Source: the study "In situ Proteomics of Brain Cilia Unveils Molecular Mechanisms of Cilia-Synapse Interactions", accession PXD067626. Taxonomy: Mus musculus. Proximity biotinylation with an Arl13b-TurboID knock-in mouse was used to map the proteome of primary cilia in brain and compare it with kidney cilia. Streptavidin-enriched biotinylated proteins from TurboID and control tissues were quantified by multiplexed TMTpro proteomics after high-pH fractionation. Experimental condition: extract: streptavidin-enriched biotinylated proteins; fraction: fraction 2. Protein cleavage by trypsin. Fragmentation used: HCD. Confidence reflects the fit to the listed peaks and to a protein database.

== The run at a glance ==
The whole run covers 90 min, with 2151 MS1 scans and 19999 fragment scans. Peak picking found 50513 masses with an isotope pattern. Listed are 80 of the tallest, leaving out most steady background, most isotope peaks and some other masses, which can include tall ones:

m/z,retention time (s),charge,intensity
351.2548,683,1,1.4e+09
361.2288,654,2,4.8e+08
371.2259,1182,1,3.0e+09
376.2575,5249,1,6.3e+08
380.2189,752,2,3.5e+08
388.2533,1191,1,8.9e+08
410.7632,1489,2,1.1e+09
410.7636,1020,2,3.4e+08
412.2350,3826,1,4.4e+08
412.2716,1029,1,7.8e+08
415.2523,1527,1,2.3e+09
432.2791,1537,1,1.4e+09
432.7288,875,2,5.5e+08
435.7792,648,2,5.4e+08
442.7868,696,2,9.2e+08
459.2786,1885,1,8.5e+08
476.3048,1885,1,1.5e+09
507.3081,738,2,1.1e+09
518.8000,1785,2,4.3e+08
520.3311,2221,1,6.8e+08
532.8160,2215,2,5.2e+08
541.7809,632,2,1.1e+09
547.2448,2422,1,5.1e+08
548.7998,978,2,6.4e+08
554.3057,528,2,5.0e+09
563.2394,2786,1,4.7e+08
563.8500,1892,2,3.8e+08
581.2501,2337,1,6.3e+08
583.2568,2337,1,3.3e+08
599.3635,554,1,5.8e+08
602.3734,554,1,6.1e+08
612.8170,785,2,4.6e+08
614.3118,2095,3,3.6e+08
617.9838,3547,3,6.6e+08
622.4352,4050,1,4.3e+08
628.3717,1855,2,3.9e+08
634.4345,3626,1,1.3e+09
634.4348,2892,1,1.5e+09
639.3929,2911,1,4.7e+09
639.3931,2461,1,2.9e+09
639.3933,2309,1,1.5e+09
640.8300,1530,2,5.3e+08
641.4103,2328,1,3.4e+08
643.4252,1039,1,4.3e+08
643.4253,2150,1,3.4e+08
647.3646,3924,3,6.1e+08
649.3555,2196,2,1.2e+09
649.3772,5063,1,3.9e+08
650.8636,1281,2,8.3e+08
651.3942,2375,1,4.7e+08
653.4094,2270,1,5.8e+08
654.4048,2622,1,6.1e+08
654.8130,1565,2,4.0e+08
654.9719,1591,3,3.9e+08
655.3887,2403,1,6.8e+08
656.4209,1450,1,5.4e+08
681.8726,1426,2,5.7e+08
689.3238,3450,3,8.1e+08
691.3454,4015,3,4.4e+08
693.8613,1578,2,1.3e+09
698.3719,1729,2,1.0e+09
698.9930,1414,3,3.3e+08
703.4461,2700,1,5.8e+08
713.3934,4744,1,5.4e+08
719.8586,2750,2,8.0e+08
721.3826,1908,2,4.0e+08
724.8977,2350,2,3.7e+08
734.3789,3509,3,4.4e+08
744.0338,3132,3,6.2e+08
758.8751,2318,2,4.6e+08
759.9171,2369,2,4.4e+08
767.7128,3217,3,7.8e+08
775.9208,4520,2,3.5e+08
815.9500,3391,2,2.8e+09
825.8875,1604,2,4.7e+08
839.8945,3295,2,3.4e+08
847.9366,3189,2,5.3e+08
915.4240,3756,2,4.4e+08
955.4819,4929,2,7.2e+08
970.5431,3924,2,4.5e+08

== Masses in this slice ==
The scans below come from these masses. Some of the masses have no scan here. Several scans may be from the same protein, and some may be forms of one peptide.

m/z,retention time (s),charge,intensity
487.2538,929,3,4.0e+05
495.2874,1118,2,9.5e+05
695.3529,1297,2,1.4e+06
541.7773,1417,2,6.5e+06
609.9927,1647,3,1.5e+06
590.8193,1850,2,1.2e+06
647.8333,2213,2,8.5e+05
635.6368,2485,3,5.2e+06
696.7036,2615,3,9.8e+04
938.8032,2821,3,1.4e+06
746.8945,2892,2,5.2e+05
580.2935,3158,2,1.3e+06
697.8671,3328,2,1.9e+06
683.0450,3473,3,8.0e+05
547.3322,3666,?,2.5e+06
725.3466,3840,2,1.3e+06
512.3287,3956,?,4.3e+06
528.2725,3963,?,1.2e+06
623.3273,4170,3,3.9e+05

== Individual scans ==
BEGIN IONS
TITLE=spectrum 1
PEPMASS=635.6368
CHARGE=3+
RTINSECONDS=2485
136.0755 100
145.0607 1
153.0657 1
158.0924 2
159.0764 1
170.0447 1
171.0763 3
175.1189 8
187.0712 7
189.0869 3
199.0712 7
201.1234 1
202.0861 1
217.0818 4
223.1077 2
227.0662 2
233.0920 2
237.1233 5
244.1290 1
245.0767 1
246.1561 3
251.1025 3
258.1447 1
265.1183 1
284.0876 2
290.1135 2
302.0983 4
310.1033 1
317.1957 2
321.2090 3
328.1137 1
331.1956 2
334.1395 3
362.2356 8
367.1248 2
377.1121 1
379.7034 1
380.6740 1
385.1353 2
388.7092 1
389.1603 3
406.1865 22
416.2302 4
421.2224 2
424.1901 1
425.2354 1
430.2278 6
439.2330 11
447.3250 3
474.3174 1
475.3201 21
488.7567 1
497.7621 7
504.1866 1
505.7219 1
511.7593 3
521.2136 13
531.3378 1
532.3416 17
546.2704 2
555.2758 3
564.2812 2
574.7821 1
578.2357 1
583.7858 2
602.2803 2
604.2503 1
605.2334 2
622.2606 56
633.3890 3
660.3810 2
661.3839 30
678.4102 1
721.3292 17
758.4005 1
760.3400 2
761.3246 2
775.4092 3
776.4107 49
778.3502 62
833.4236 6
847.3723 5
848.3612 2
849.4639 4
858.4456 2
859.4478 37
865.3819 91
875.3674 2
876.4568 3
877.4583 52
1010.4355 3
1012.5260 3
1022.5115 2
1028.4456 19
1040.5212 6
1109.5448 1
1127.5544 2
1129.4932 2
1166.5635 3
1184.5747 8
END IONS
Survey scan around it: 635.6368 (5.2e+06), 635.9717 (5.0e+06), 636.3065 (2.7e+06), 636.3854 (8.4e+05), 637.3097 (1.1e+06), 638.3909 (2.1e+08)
Candidate: [TMTpro]-GLGEDTYSGVTDC[Carbamidomethyl]AR, very strong
Source protein: Mitochondrial glutamate carrier 2 (Slc25a18, Q9DB41)
Assignments:
  175.12 y(1)
  246.16 y(2)
  406.19 y(3)
  521.21 y(4)
  622.26 y(5)
  721.33 y(6)
  778.35 y(7)
  865.38 y(8)
  1028.45 y(9)
  1129.49 y(10)
  362.24 b(1)
  475.32 b(2)
  532.34 b(3)
  661.38 b(4)
  776.41 b(5)
  877.46 b(6)
  1040.52 b(7)
  1127.55 b(8)
  1184.57 b(9)
  158.09 y(1)-NH3
  389.16 y(3)-NH3
  504.19 y(4)-NH3
  604.25 y(5)-H2O
  605.23 y(5)-NH3
  760.34 y(7)-H2O
  761.32 y(7)-NH3
  380.67 y(7)-H2O(2+)
  847.37 y(8)-H2O
  848.36 y(8)-NH3
  424.19 y(8)-H2O(2+)
  1010.44 y(9)-H2O
  505.72 y(9)-H2O(2+)
  758.40 b(5)-H2O
  859.45 b(6)-H2O
  1022.51 b(7)-H2O
  1109.54 b(8)-H2O
  1166.56 b(9)-H2O
  447.33 a(2)
  633.39 a(4)
  849.46 a(6)
  1012.53 a(7)
  145.06 internal SG
  159.08 internal GE-CO
  187.07 internal GE
  189.09 internal DT-CO
  199.07 internal DT-H2O
  201.12 internal VT
  217.08 internal DT
  223.11 internal YS-CO
  227.07 internal ED-H2O
  233.09 internal YS-H2O
  237.12 internal TY-CO
  244.13 internal SGV
  245.08 internal ED
  251.10 internal YS
  258.14 internal GVT
  265.12 internal TY
  284.09 internal GED-H2O
  302.10 internal GED
  377.11 internal TDC[Carbamidomethyl]
  136.08 Y immonium

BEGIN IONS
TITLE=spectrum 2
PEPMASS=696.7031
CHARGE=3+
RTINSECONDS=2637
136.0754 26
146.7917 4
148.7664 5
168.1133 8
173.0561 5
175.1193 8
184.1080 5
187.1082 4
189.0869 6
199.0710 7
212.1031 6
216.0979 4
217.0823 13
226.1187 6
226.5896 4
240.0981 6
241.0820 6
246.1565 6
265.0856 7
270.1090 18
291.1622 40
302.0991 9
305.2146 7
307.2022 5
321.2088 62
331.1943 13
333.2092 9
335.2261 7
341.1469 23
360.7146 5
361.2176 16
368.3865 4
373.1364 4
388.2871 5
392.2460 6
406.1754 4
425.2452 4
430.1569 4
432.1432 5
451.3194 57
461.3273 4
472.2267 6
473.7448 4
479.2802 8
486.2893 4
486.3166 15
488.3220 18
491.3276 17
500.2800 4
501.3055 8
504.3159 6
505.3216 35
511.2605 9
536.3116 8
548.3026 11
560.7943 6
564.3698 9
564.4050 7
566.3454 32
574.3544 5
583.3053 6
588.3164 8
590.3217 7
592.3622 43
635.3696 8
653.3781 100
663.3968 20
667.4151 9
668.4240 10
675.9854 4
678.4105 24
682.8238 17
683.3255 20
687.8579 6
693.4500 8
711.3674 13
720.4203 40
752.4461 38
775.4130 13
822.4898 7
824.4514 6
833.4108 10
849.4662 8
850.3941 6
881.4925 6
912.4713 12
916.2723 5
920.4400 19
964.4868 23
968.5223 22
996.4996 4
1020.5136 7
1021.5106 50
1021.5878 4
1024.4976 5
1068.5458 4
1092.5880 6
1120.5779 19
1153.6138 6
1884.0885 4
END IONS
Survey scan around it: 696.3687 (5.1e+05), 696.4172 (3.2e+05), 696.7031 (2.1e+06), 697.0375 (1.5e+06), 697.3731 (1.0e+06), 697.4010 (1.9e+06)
Candidate: [TMTpro]-SSIQEDGVSEVSDK[TMTpro], very strong
Source protein: tRNA methyltransferase 10 homolog C (Trmt10c, Q3UFY8)
Assignments:
  451.32 y(1)
  566.35 y(2)
  653.38 y(3)
  752.45 y(4)
  881.49 y(5)
  968.52 y(6)
  392.25 b(1)
  479.28 b(2)
  592.36 b(3)
  720.42 b(4)
  849.47 b(5)
  964.49 b(6)
  1021.51 b(7)
  1120.58 b(8)
  635.37 y(3)-H2O
  574.35 b(3)-H2O
  564.37 a(3)
  1092.59 a(8)
  302.10 internal EDG
  373.14 internal QED
  430.16 internal QEDG
  305.21 cleaved tag

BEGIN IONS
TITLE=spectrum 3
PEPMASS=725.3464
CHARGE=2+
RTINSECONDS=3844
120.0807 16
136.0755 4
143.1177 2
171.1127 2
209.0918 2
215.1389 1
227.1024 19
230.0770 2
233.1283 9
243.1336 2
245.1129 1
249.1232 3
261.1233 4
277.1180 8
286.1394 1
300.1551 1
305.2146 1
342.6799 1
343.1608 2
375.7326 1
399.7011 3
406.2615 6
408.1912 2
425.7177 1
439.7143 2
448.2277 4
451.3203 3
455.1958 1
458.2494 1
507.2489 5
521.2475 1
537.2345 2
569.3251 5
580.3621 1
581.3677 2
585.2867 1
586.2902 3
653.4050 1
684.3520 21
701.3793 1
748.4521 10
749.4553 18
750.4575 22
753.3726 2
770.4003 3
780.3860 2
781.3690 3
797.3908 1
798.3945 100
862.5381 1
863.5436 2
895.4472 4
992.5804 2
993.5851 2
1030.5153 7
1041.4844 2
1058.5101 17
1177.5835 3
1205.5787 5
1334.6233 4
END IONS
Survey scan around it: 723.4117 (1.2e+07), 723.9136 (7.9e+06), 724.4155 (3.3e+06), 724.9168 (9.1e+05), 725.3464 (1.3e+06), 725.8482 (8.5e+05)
Candidate: [TMTpro]-TYDNPYFEP, very strong
Source protein: MAP kinase-activating death domain protein (Madd, Q80U28)
Assignments:
  245.11 y(2)
  406.26 b(1)
  569.33 b(2)
  684.35 b(3)
  798.39 b(4)
  895.45 b(5)
  1058.51 b(6)
  1205.58 b(7)
  1334.62 b(8)
  227.10 y(2)-H2O
  537.23 y(4)-H2O
  780.39 b(4)-H2O
  781.37 b(4)-NH3
  1041.48 b(6)-NH3
  770.40 a(4)
  1030.52 a(6)
  1177.58 a(7)
  230.08 internal DN
  233.13 internal PY-CO
  249.12 internal FE-CO
  261.12 internal PY
  277.12 internal FE
  408.19 internal PYF
  120.08 F immonium
  136.08 Y immonium
  305.21 cleaved tag

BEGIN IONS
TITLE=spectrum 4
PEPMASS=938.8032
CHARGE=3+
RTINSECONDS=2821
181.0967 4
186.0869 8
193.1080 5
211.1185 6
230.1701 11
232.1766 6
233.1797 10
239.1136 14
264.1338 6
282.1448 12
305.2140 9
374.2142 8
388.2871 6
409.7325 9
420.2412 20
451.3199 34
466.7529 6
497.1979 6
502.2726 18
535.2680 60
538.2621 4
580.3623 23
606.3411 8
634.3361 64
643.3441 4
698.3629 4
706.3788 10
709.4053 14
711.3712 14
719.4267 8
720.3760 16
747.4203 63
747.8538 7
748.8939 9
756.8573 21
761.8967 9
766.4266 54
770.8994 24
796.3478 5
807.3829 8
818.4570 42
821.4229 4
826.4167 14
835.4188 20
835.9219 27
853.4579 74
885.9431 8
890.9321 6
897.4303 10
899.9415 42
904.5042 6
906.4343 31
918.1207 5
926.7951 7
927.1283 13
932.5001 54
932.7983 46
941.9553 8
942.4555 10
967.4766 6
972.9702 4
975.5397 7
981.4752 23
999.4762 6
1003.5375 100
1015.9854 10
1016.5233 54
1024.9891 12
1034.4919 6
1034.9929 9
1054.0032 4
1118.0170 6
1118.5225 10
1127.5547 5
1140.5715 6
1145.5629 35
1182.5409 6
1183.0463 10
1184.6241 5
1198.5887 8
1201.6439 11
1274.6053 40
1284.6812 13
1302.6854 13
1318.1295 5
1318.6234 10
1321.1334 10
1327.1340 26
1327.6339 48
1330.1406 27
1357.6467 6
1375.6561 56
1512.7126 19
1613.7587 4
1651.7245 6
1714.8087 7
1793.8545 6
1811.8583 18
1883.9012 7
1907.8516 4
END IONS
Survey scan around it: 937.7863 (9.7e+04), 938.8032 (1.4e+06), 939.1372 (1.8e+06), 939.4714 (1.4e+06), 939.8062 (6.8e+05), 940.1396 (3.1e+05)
Candidate: [TMTpro]-DDVIANAPTTHTEEYSGEEK[TMTpro], very strong
Source protein: Protein arginine N-methyltransferase 5 (Prmt5, Q8CIG8)
Assignments:
  451.32 y(1)
  580.36 y(2)
  709.41 y(3)
  766.43 y(4)
  853.46 y(5)
  1016.52 y(6)
  1145.56 y(7)
  1274.61 y(8)
  1375.66 y(9)
  1512.71 y(10)
  756.86 y(10)(2+)
  1613.76 y(11)
  807.38 y(11)(2+)
  1714.81 y(12)
  1811.86 y(13)
  906.43 y(13)(2+)
  941.96 y(14)(2+)
  1034.49 y(16)(2+)
  1140.57 y(18)(2+)
  420.24 b(1)
  535.27 b(2)
  634.34 b(3)
  747.42 b(4)
  818.46 b(5)
  932.50 b(6)
  1003.54 b(7)
  1201.64 b(9)
  1302.69 b(10)
  720.38 b(11)(2+)
  770.90 b(12)(2+)
  835.42 b(13)(2+)
  899.94 b(14)(2+)
  981.48 b(15)(2+)
  1024.99 b(16)(2+)
  1118.02 b(18)(2+)
  1182.54 b(19)(2+)
  1127.55 y(7)-H2O
  1357.65 y(9)-H2O
  747.85 y(10)-H2O(2+)
  1793.85 y(13)-H2O
  897.43 y(13)-H2O(2+)
  1284.68 b(10)-H2O
  711.37 b(11)-H2O(2+)
  761.90 b(12)-H2O(2+)
  826.42 b(13)-H2O(2+)
  890.93 b(14)-H2O(2+)
  1015.99 b(16)-H2O(2+)
  606.34 a(3)
  719.43 a(4)
  904.50 a(6)
  975.54 a(7)
  932.80 precursor-H2O(3+)
  186.09 internal AN
  211.12 internal TH-CO
  239.11 internal TH
  497.20 internal HTEE
  538.26 internal PTTHT
  305.21 cleaved tag
  835.92 b(13)(2+) 13C
  942.46 y(14)(2+) 13C
  1034.99 y(16)(2+) 13C
  1118.52 b(18)(2+) 13C
  1183.05 b(19)(2+) 13C

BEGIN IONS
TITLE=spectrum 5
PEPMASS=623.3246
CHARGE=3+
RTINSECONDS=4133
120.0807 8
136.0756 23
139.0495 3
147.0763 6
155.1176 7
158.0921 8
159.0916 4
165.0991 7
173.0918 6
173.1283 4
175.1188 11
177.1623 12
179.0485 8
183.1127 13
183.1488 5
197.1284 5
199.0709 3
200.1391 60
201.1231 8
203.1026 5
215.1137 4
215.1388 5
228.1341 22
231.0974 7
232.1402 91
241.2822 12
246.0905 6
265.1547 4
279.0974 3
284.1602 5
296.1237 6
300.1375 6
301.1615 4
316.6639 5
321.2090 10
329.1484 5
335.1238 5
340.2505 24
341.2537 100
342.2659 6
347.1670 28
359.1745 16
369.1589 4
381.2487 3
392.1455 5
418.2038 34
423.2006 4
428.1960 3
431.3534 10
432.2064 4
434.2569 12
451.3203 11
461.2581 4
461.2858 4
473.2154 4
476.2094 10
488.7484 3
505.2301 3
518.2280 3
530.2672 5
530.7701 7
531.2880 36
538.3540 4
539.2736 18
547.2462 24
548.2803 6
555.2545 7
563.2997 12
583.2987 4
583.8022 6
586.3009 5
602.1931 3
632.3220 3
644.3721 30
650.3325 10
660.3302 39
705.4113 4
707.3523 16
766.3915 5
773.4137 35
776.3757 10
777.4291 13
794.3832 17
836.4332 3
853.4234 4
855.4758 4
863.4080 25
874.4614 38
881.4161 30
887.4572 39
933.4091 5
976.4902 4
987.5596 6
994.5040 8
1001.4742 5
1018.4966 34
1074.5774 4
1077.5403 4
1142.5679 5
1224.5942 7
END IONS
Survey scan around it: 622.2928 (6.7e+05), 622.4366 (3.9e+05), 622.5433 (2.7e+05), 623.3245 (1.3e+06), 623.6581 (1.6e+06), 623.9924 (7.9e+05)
Candidate: [TMTpro]-EESGSSLTEILADGR, very strong
Source protein: Erythrocyte membrane protein band 4.1 like 1 (Epb41l1, E9PV14)
Assignments:
  175.12 y(1)
  232.14 y(2)
  347.17 y(3)
  418.20 y(4)
  531.29 y(5)
  644.37 y(6)
  773.41 y(7)
  874.46 y(8)
  1074.58 y(10)
  434.26 b(1)
  563.30 b(2)
  650.33 b(3)
  707.35 b(4)
  794.38 b(5)
  881.42 b(6)
  994.50 b(7)
  1224.59 b(9)
  158.09 y(1)-NH3
  215.11 y(2)-NH3
  632.32 b(3)-H2O
  776.38 b(5)-H2O
  863.41 b(6)-H2O
  976.49 b(7)-H2O
  1077.54 b(8)-H2O
  766.39 a(5)
  853.42 a(6)

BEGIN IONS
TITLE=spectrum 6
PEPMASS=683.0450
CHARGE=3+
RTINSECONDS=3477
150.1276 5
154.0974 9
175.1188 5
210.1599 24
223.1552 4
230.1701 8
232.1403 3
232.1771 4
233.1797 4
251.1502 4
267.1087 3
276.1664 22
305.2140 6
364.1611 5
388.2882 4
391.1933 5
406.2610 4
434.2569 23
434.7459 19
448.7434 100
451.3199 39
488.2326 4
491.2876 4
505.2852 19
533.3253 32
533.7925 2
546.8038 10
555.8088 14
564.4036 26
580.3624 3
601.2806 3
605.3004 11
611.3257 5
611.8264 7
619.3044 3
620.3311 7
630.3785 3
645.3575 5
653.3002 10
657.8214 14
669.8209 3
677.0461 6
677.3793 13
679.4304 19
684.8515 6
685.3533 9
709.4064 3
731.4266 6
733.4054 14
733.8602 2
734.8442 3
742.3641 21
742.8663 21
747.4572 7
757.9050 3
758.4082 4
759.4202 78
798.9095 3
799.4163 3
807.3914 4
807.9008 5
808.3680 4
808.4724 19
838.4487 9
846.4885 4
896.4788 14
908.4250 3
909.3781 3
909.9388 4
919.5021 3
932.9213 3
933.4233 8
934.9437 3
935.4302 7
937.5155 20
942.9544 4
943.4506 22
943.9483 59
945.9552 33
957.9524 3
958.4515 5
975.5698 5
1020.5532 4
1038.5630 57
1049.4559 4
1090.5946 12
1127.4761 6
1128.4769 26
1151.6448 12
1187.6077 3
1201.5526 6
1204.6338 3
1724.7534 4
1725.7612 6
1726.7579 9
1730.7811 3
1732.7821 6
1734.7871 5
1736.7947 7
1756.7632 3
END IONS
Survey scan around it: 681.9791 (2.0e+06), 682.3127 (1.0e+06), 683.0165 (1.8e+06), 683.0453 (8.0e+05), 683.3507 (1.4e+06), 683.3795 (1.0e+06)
Candidate: [TMTpro]-EVPEHITEEDLK[TMTpro], very strong
Source protein: tRNA methyltransferase 10 homolog C (Trmt10c, Q3UFY8)
Assignments:
  451.32 y(1)
  564.40 y(2)
  679.43 y(3)
  808.47 y(4)
  937.52 y(5)
  1038.56 y(6)
  1151.64 y(7)
  757.91 y(10)(2+)
  434.26 b(1)
  533.33 b(2)
  630.38 b(3)
  759.42 b(4)
  896.48 b(5)
  448.74 b(5)(2+)
  505.29 b(6)(2+)
  555.81 b(7)(2+)
  620.33 b(8)(2+)
  684.85 b(9)(2+)
  742.36 b(10)(2+)
  798.91 b(11)(2+)
  919.50 y(5)-H2O
  1020.55 y(6)-H2O
  546.80 b(7)-H2O(2+)
  611.33 b(8)-H2O(2+)
  406.26 a(1)
  731.43 a(4)
  677.05 precursor-H2O(3+)
  223.16 internal HI-CO
  251.15 internal HI
  267.11 internal EH
  364.16 internal PEH
  305.21 cleaved tag
  611.83 b(8)-H2O(2+) 13C
  677.38 precursor-H2O(3+) 13C
  685.35 b(9)(2+) 13C
  742.87 b(10)(2+) 13C
  758.41 y(10)(2+) 13C
  799.42 b(11)(2+) 13C

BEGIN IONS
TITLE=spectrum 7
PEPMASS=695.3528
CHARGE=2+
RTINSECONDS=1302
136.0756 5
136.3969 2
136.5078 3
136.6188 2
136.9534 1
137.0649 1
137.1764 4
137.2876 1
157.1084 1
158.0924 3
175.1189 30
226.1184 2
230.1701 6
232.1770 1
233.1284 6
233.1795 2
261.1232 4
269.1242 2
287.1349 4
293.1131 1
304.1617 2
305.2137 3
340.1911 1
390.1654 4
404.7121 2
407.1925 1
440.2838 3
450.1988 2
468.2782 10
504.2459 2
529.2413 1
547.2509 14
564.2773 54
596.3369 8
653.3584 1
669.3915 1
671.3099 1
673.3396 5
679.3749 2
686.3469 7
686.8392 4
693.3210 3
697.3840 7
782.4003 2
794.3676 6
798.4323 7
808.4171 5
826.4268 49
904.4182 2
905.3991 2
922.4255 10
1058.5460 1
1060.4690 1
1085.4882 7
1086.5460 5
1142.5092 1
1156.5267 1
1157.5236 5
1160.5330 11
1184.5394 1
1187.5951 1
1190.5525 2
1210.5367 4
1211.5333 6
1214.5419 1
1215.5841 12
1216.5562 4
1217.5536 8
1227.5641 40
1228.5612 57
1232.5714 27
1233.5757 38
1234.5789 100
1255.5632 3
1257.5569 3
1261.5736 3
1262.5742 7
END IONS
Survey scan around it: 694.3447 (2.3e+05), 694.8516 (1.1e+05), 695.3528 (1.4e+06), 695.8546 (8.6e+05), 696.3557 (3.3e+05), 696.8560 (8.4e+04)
Candidate: [TMTpro]-YQTEPYER, very strong
Source protein: Peptidyl-prolyl cis-trans isomerase-like 4 (Ppil4, Q9CXG3)
Assignments:
  175.12 y(1)
  304.16 y(2)
  564.28 y(4)
  693.32 y(5)
  794.37 y(6)
  922.43 y(7)
  468.28 b(1)
  596.34 b(2)
  697.38 b(3)
  826.43 b(4)
  1086.55 b(6)
  1215.58 b(7)
  157.11 y(1)-H2O
  158.09 y(1)-NH3
  287.13 y(2)-NH3
  450.20 y(3)-NH3
  547.25 y(4)-NH3
  904.42 y(7)-H2O
  905.40 y(7)-NH3
  679.37 b(3)-H2O
  808.42 b(4)-H2O
  440.28 a(1)
  669.39 a(3)
  798.43 a(4)
  1058.55 a(6)
  1187.60 a(7)
  686.35 precursor-H2O(2+)
  686.84 precursor-NH3(2+)
  390.17 internal EPY
  136.08 Y immonium
  305.21 cleaved tag

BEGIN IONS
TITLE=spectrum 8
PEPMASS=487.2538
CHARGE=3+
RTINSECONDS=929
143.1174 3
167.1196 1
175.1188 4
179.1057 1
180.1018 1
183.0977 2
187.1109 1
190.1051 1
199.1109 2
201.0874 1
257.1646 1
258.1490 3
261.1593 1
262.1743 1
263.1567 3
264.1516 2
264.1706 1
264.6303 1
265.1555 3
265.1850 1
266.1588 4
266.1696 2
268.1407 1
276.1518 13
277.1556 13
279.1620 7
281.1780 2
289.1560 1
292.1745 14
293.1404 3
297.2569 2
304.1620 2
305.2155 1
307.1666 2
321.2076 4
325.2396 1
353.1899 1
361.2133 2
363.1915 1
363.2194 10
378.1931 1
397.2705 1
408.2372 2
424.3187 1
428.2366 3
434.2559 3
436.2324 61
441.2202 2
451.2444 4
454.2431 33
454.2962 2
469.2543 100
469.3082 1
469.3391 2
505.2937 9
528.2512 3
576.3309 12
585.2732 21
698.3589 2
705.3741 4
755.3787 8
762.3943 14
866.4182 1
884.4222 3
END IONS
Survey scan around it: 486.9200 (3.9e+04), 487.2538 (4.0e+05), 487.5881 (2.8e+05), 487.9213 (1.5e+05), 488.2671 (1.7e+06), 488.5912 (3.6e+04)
Candidate: [TMTpro]-EAAEGLGSHER, very strong
Source protein: Calpain-2 catalytic subunit (Capn2, O08529)
Assignments:
  175.12 y(1)
  304.16 y(2)
  441.22 y(3)
  528.25 y(4)
  264.63 y(4)(2+)
  585.27 y(5)
  293.14 y(5)(2+)
  698.36 y(6)
  755.38 y(7)
  378.19 y(7)(2+)
  884.42 y(8)
  434.26 b(1)
  505.29 b(2)
  576.33 b(3)
  705.37 b(4)
  762.39 b(5)
  866.42 y(8)-H2O
  305.22 cleaved tag

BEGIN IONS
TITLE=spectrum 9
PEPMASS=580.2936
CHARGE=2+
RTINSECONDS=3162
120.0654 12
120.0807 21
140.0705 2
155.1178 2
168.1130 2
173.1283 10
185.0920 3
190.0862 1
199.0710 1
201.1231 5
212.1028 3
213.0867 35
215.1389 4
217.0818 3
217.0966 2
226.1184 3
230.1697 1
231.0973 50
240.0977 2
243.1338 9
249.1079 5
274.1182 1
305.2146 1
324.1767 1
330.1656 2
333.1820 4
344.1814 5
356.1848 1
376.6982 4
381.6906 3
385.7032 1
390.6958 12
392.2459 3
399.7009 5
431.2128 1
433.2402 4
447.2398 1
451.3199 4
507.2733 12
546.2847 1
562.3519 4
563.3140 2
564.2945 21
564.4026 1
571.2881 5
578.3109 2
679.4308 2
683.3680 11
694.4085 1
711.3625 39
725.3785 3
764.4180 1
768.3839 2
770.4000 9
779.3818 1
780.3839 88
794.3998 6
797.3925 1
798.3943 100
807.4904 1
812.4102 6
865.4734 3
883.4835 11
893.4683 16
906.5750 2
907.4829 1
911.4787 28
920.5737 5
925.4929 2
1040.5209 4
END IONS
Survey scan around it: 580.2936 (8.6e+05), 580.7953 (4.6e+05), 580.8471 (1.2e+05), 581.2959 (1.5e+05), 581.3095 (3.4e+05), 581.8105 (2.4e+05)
Candidate: [TMTpro]-SDGFSIET, very strong
Source protein: Calpain-2 catalytic subunit (Capn2, O08529)
Assignments:
  120.07 y(1)
  249.11 y(2)
  392.25 b(1)
  507.27 b(2)
  564.29 b(3)
  711.36 b(4)
  798.39 b(5)
  911.48 b(6)
  1040.52 b(7)
  231.10 y(2)-H2O
  344.18 y(3)-H2O
  431.21 y(4)-H2O
  546.28 b(3)-H2O
  780.38 b(5)-H2O
  893.47 b(6)-H2O
  683.37 a(4)
  770.40 a(5)
  883.48 a(6)
  571.29 precursor-H2O(2+)
  173.13 internal SI-CO
  201.12 internal SI
  215.14 internal IE-CO
  243.13 internal IE
  330.17 internal SIE
  120.08 F immonium
  305.21 cleaved tag

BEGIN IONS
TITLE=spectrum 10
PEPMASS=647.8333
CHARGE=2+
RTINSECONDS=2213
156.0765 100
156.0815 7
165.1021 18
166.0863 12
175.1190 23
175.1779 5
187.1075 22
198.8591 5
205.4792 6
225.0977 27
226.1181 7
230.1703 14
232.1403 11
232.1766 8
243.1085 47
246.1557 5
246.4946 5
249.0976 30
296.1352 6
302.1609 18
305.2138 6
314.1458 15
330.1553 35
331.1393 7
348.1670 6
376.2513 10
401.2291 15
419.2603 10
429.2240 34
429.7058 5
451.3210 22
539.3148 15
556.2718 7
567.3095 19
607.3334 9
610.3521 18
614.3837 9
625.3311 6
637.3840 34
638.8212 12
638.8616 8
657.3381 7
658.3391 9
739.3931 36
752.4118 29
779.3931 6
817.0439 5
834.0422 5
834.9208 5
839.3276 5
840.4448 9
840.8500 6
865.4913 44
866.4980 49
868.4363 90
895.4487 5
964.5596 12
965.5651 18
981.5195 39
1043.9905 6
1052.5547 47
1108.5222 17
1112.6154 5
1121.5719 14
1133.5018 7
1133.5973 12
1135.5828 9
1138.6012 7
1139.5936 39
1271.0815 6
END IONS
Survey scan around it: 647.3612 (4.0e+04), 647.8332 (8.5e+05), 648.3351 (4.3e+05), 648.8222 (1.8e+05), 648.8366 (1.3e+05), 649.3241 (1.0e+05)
Candidate: [TMTpro]-AYAEELASH, very strong
Source protein: Inactive hydroxysteroid dehydrogenase-like protein 1 (Hsdl1, Q8BTX9)
Assignments:
  156.08 y(1)
  243.11 y(2)
  314.15 y(3)
  556.27 y(5)
  376.25 b(1)
  539.31 b(2)
  610.35 b(3)
  739.39 b(4)
  868.44 b(5)
  981.52 b(6)
  1052.55 b(7)
  1139.59 b(8)
  225.10 y(2)-H2O
  296.14 y(3)-H2O
  1121.57 b(8)-H2O
  840.44 a(5)
  638.82 precursor-H2O(2+)
  305.21 cleaved tag

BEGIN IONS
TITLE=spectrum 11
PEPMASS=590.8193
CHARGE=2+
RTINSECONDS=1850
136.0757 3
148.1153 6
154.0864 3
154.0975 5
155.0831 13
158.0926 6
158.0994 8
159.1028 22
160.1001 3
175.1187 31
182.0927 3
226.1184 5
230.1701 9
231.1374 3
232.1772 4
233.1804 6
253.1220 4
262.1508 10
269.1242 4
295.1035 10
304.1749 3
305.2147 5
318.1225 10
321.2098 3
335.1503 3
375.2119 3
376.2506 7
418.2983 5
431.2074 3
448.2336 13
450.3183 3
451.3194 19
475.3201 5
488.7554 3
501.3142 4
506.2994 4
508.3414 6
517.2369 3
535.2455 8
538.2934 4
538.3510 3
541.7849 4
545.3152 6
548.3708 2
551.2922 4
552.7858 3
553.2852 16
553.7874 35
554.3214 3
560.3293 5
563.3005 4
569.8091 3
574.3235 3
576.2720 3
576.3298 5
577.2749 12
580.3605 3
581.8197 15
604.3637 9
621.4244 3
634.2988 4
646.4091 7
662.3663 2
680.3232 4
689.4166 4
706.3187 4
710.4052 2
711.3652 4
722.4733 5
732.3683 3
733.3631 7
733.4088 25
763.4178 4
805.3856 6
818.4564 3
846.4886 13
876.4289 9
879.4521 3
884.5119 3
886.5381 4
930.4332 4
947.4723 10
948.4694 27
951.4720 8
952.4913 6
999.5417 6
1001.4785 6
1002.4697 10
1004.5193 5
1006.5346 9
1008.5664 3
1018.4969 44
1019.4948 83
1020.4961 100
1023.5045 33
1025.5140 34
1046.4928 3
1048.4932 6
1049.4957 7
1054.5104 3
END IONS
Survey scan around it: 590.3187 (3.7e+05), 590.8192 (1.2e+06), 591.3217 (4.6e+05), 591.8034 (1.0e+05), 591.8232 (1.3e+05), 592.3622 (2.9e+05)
Candidate: [TMTpro]-AVEELC[Carbamidomethyl]R, very strong
Source protein: E3 ubiquitin-protein ligase MYCBP2 (Mycbp2, Q7TPH6)
Assignments:
  175.12 y(1)
  335.15 y(2)
  448.23 y(3)
  577.27 y(4)
  706.32 y(5)
  805.39 y(6)
  376.25 b(1)
  475.32 b(2)
  604.36 b(3)
  733.41 b(4)
  846.49 b(5)
  158.09 y(1)-NH3
  318.12 y(2)-NH3
  431.21 y(3)-NH3
  581.82 precursor-H2O(2+)
  305.21 cleaved tag

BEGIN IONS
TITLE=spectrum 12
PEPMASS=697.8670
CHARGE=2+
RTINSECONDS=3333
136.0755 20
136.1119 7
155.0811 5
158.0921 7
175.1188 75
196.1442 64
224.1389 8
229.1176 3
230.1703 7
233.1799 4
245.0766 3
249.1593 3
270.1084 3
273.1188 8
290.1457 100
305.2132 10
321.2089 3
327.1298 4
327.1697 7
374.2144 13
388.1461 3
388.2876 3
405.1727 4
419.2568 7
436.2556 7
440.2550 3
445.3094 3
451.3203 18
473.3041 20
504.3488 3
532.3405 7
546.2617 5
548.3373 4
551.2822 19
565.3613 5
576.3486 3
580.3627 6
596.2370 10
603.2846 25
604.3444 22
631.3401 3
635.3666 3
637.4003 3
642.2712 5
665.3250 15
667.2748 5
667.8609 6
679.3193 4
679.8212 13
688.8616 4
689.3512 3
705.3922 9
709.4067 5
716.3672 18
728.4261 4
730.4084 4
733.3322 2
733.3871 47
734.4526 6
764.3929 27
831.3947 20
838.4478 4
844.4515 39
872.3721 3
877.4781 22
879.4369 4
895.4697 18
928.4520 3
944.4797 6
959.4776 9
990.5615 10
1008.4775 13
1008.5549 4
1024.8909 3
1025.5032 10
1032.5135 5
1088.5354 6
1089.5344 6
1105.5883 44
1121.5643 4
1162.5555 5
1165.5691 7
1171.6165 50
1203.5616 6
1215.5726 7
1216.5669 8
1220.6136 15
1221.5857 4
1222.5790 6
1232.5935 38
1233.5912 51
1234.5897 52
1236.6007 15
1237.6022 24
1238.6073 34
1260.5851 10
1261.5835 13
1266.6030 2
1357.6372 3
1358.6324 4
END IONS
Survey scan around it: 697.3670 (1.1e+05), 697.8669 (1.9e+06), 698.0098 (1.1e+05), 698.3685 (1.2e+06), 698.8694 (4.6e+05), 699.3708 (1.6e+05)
Candidate: [TMTpro]-MDNVLIDDR, very strong
Source protein: Peptidyl-prolyl cis-trans isomerase-like 4 (Ppil4, Q9CXG3)
Assignments:
  175.12 y(1)
  290.15 y(2)
  405.17 y(3)
  631.34 y(5)
  730.41 y(6)
  844.45 y(7)
  959.48 y(8)
  436.26 b(1)
  551.28 b(2)
  665.33 b(3)
  764.39 b(4)
  877.48 b(5)
  990.56 b(6)
  1105.59 b(7)
  1220.61 b(8)
  158.09 y(1)-NH3
  273.12 y(2)-NH3
  388.15 y(3)-NH3
  688.86 precursor-H2O(2+)
  689.35 precursor-NH3(2+)
  305.21 cleaved tag

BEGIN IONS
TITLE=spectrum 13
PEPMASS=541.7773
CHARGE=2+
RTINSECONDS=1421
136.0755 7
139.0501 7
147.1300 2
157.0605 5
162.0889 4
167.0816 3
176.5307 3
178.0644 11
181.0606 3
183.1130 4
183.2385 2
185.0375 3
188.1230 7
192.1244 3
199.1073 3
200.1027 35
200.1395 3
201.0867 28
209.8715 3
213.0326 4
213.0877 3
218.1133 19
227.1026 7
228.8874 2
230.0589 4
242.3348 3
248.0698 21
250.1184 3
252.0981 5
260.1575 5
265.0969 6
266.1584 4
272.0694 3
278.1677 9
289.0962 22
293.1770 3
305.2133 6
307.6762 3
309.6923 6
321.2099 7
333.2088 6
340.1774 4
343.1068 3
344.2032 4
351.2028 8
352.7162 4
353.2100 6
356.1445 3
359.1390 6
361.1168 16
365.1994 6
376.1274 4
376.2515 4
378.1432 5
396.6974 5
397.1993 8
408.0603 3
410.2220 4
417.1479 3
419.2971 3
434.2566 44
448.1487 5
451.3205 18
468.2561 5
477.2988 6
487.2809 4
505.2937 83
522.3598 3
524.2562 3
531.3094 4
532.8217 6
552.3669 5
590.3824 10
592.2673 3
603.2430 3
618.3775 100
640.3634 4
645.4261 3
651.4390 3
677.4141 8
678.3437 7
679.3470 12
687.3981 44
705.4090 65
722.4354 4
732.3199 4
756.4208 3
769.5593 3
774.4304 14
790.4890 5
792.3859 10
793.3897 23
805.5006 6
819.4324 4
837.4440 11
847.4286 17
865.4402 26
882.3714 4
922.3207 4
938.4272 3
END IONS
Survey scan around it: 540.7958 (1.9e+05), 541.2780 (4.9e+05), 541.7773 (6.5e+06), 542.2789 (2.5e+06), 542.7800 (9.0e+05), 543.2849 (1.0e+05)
Candidate: [TMTpro]-EALSC[Carbamidomethyl]QA, strong
Source protein: Inactive hydroxysteroid dehydrogenase-like protein 1 (Hsdl1, Q8BTX9)
Assignments:
  218.11 y(2)
  378.14 y(3)
  434.26 b(1)
  505.29 b(2)
  618.38 b(3)
  705.41 b(4)
  865.44 b(5)
  200.10 y(2)-H2O
  201.09 y(2)-NH3
  361.12 y(3)-NH3
  448.15 y(4)-NH3
  487.28 b(2)-H2O
  687.40 b(4)-H2O
  847.43 b(5)-H2O
  477.30 a(2)
  590.38 a(3)
  677.41 a(4)
  837.44 a(5)
  230.06 internal SC[Carbamidomethyl]-H2O
  248.07 internal SC[Carbamidomethyl]
  289.10 internal C[Carbamidomethyl]Q
  376.13 internal SC[Carbamidomethyl]Q
  305.21 cleaved tag

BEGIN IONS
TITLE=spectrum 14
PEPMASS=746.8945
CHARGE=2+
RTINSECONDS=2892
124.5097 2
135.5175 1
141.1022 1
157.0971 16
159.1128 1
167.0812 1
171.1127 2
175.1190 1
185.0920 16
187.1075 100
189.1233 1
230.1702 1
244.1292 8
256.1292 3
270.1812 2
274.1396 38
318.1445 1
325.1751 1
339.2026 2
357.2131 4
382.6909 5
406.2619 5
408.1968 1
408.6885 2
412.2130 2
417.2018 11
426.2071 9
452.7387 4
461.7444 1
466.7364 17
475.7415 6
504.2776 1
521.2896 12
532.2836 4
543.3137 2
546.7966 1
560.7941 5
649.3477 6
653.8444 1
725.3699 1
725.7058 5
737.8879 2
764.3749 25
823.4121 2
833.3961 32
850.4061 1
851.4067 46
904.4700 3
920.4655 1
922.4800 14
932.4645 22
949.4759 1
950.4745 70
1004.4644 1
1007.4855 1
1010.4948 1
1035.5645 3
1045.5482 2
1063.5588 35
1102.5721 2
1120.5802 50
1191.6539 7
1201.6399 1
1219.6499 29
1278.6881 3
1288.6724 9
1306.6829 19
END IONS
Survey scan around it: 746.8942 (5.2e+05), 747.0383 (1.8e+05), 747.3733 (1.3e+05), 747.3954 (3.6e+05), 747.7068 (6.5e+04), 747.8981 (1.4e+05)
Candidate: [TMTpro]-TDQDSVIGVSPA, very strong
Source protein: MAP kinase-activating death domain protein (Madd, Q80U28)
Assignments:
  187.11 y(2)
  274.14 y(3)
  543.31 y(6)
  406.26 b(1)
  521.29 b(2)
  649.35 b(3)
  764.37 b(4)
  851.41 b(5)
  950.47 b(6)
  1063.56 b(7)
  1120.58 b(8)
  1219.65 b(9)
  1306.68 b(10)
  256.13 y(3)-H2O
  833.40 b(5)-H2O
  932.46 b(6)-H2O
  1045.55 b(7)-H2O
  1102.57 b(8)-H2O
  1201.64 b(9)-H2O
  1288.67 b(10)-H2O
  823.41 a(5)
  922.48 a(6)
  1035.56 a(7)
  1191.65 a(9)
  1278.69 a(10)
  737.89 precursor-H2O(2+)
  157.10 internal GV
  167.08 internal SP-H2O
  171.11 internal IG
  185.09 internal SP
  244.13 internal GVS
  270.18 internal VIG
  357.21 internal SVIG

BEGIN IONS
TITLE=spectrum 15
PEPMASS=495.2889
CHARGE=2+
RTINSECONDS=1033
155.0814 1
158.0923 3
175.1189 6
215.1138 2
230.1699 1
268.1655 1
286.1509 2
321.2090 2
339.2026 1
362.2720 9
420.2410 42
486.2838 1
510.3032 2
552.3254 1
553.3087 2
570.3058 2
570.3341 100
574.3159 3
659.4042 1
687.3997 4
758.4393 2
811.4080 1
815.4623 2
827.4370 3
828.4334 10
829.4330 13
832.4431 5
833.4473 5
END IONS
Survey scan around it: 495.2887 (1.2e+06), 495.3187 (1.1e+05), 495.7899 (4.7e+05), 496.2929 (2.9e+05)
Candidate: [TMTpro]-DPGLAGR, very strong
Source protein: MAP kinase-activating death domain protein (Madd, Q80U28)
Assignments:
  175.12 y(1)
  570.33 y(6)
  420.24 b(1)
  574.32 b(3)
  687.40 b(4)
  758.44 b(5)
  815.46 b(6)
  158.09 y(1)-NH3
  215.11 y(2)-NH3
  286.15 y(3)-NH3
  553.31 y(6)-NH3
  659.40 a(4)
  486.28 precursor-H2O(2+)
  155.08 internal PG
  268.17 internal PGL
  339.20 internal PGLA

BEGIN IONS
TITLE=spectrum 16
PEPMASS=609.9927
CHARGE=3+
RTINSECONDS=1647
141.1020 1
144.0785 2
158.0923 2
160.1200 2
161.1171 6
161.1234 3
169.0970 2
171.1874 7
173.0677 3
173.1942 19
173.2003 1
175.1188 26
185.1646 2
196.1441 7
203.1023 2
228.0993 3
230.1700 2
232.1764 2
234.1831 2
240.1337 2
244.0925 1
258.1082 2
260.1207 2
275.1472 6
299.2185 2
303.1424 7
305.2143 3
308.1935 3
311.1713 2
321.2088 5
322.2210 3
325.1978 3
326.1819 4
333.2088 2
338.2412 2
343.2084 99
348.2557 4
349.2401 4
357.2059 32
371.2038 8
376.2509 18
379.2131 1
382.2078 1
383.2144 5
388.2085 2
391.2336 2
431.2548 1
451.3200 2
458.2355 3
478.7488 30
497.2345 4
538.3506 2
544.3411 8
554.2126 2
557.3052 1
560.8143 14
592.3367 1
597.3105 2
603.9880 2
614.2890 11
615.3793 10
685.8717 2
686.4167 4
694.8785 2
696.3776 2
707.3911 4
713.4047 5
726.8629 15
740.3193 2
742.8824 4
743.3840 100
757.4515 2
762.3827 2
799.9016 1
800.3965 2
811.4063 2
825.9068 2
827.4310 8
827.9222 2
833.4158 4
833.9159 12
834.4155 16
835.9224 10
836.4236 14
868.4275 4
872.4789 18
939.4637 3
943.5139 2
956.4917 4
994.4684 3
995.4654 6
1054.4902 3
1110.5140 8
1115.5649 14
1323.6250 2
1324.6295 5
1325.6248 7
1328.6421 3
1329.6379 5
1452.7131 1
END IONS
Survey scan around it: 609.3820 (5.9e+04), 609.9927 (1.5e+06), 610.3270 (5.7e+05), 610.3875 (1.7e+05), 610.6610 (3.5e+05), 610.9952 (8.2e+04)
Candidate: [TMTpro]-APAAAADAGDVRDPAR, very strong
Source protein: Uncharacterized protein C1orf198 homolog (Q8C3W1)
Assignments:
  175.12 y(1)
  343.21 y(3)
  458.24 y(4)
  713.40 y(6)
  357.21 y(6)(2+)
  956.49 y(9)
  478.75 y(9)(2+)
  1452.71 y(15)
  726.86 y(15)(2+)
  376.25 b(1)
  544.34 b(3)
  615.38 b(4)
  686.42 b(5)
  757.45 b(6)
  872.48 b(7)
  943.51 b(8)
  1115.56 b(10)
  685.87 b(12)(2+)
  743.38 b(13)(2+)
  827.43 b(15)(2+)
  158.09 y(1)-NH3
  325.20 y(3)-H2O
  326.18 y(3)-NH3
  597.31 y(5)-NH3
  696.38 y(6)-NH3
  811.41 y(7)-NH3
  868.43 y(8)-NH3
  939.46 y(9)-NH3
  1054.49 y(10)-NH3
  348.26 a(1)
  603.99 precursor-H2O(3+)
  141.10 internal PA-CO
  169.10 internal PA
  240.13 internal PAA
  244.09 internal DAG
  258.11 internal AAD
  311.17 internal PAAA
  371.20 internal DVR
  382.21 internal PAAAA
  497.23 internal PAAAAD
  305.21 cleaved tag

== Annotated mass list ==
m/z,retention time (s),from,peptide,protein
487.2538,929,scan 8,[TMTpro]-EAAEGLGSHER,Capn2
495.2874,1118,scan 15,[TMTpro]-DPGLAGR,Madd
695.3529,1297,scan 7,[TMTpro]-YQTEPYER,Ppil4
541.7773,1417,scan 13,[TMTpro]-EALSC[Carbamidomethyl]QA,Hsdl1
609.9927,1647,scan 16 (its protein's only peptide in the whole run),[TMTpro]-APAAAADAGDVRDPAR,Uncharacterized protein C1orf198 homolog (Q8C3W1) (rests on one peptide)
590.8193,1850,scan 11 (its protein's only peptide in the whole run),[TMTpro]-AVEELC[Carbamidomethyl]R,Mycbp2 (rests on one peptide)
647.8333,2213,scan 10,[TMTpro]-AYAEELASH,Hsdl1
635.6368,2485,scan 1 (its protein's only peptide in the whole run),[TMTpro]-GLGEDTYSGVTDC[Carbamidomethyl]AR,Slc25a18 (rests on one peptide)
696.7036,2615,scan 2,[TMTpro]-SSIQEDGVSEVSDK[TMTpro],Trmt10c
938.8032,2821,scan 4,[TMTpro]-DDVIANAPTTHTEEYSGEEK[TMTpro],Prmt5
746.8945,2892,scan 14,[TMTpro]-TDQDSVIGVSPA,Madd
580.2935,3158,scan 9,[TMTpro]-SDGFSIET,Capn2
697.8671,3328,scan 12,[TMTpro]-MDNVLIDDR,Ppil4
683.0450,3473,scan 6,[TMTpro]-EVPEHITEEDLK[TMTpro],Trmt10c
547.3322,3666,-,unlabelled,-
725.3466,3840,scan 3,[TMTpro]-TYDNPYFEP,Madd
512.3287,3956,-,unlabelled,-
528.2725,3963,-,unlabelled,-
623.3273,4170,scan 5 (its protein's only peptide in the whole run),[TMTpro]-EESGSSLTEILADGR,Epb41l1 (rests on one peptide)

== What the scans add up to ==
- Scans 2 and 6: 2 peptides of tRNA methyltransferase 10 homolog C (Trmt10c, Q3UFY8). These scans cover residues 68-81 and 102-113 of its 414 residues.
- Scans 3, 14 and 15: 3 peptides of MAP kinase-activating death domain protein (Madd, Q80U28). These scans cover residues 766-774, 1070-1076 and 1173-1184 of its 1577 residues.
- Scans 7 and 12: 2 peptides of Peptidyl-prolyl cis-trans isomerase-like 4 (Ppil4, Q9CXG3). These scans cover residues 301-309 and 461-468 of its 492 residues.
- Scans 8 and 9: 2 peptides of Calpain-2 catalytic subunit (Capn2, O08529). These scans cover residues 13-23 and 569-576 of its 700 residues.
- Scans 10 and 13: 2 peptides of Inactive hydroxysteroid dehydrogenase-like protein 1 (Hsdl1, Q8BTX9). These scans cover residues 82-90 and 324-330 of its 330 residues.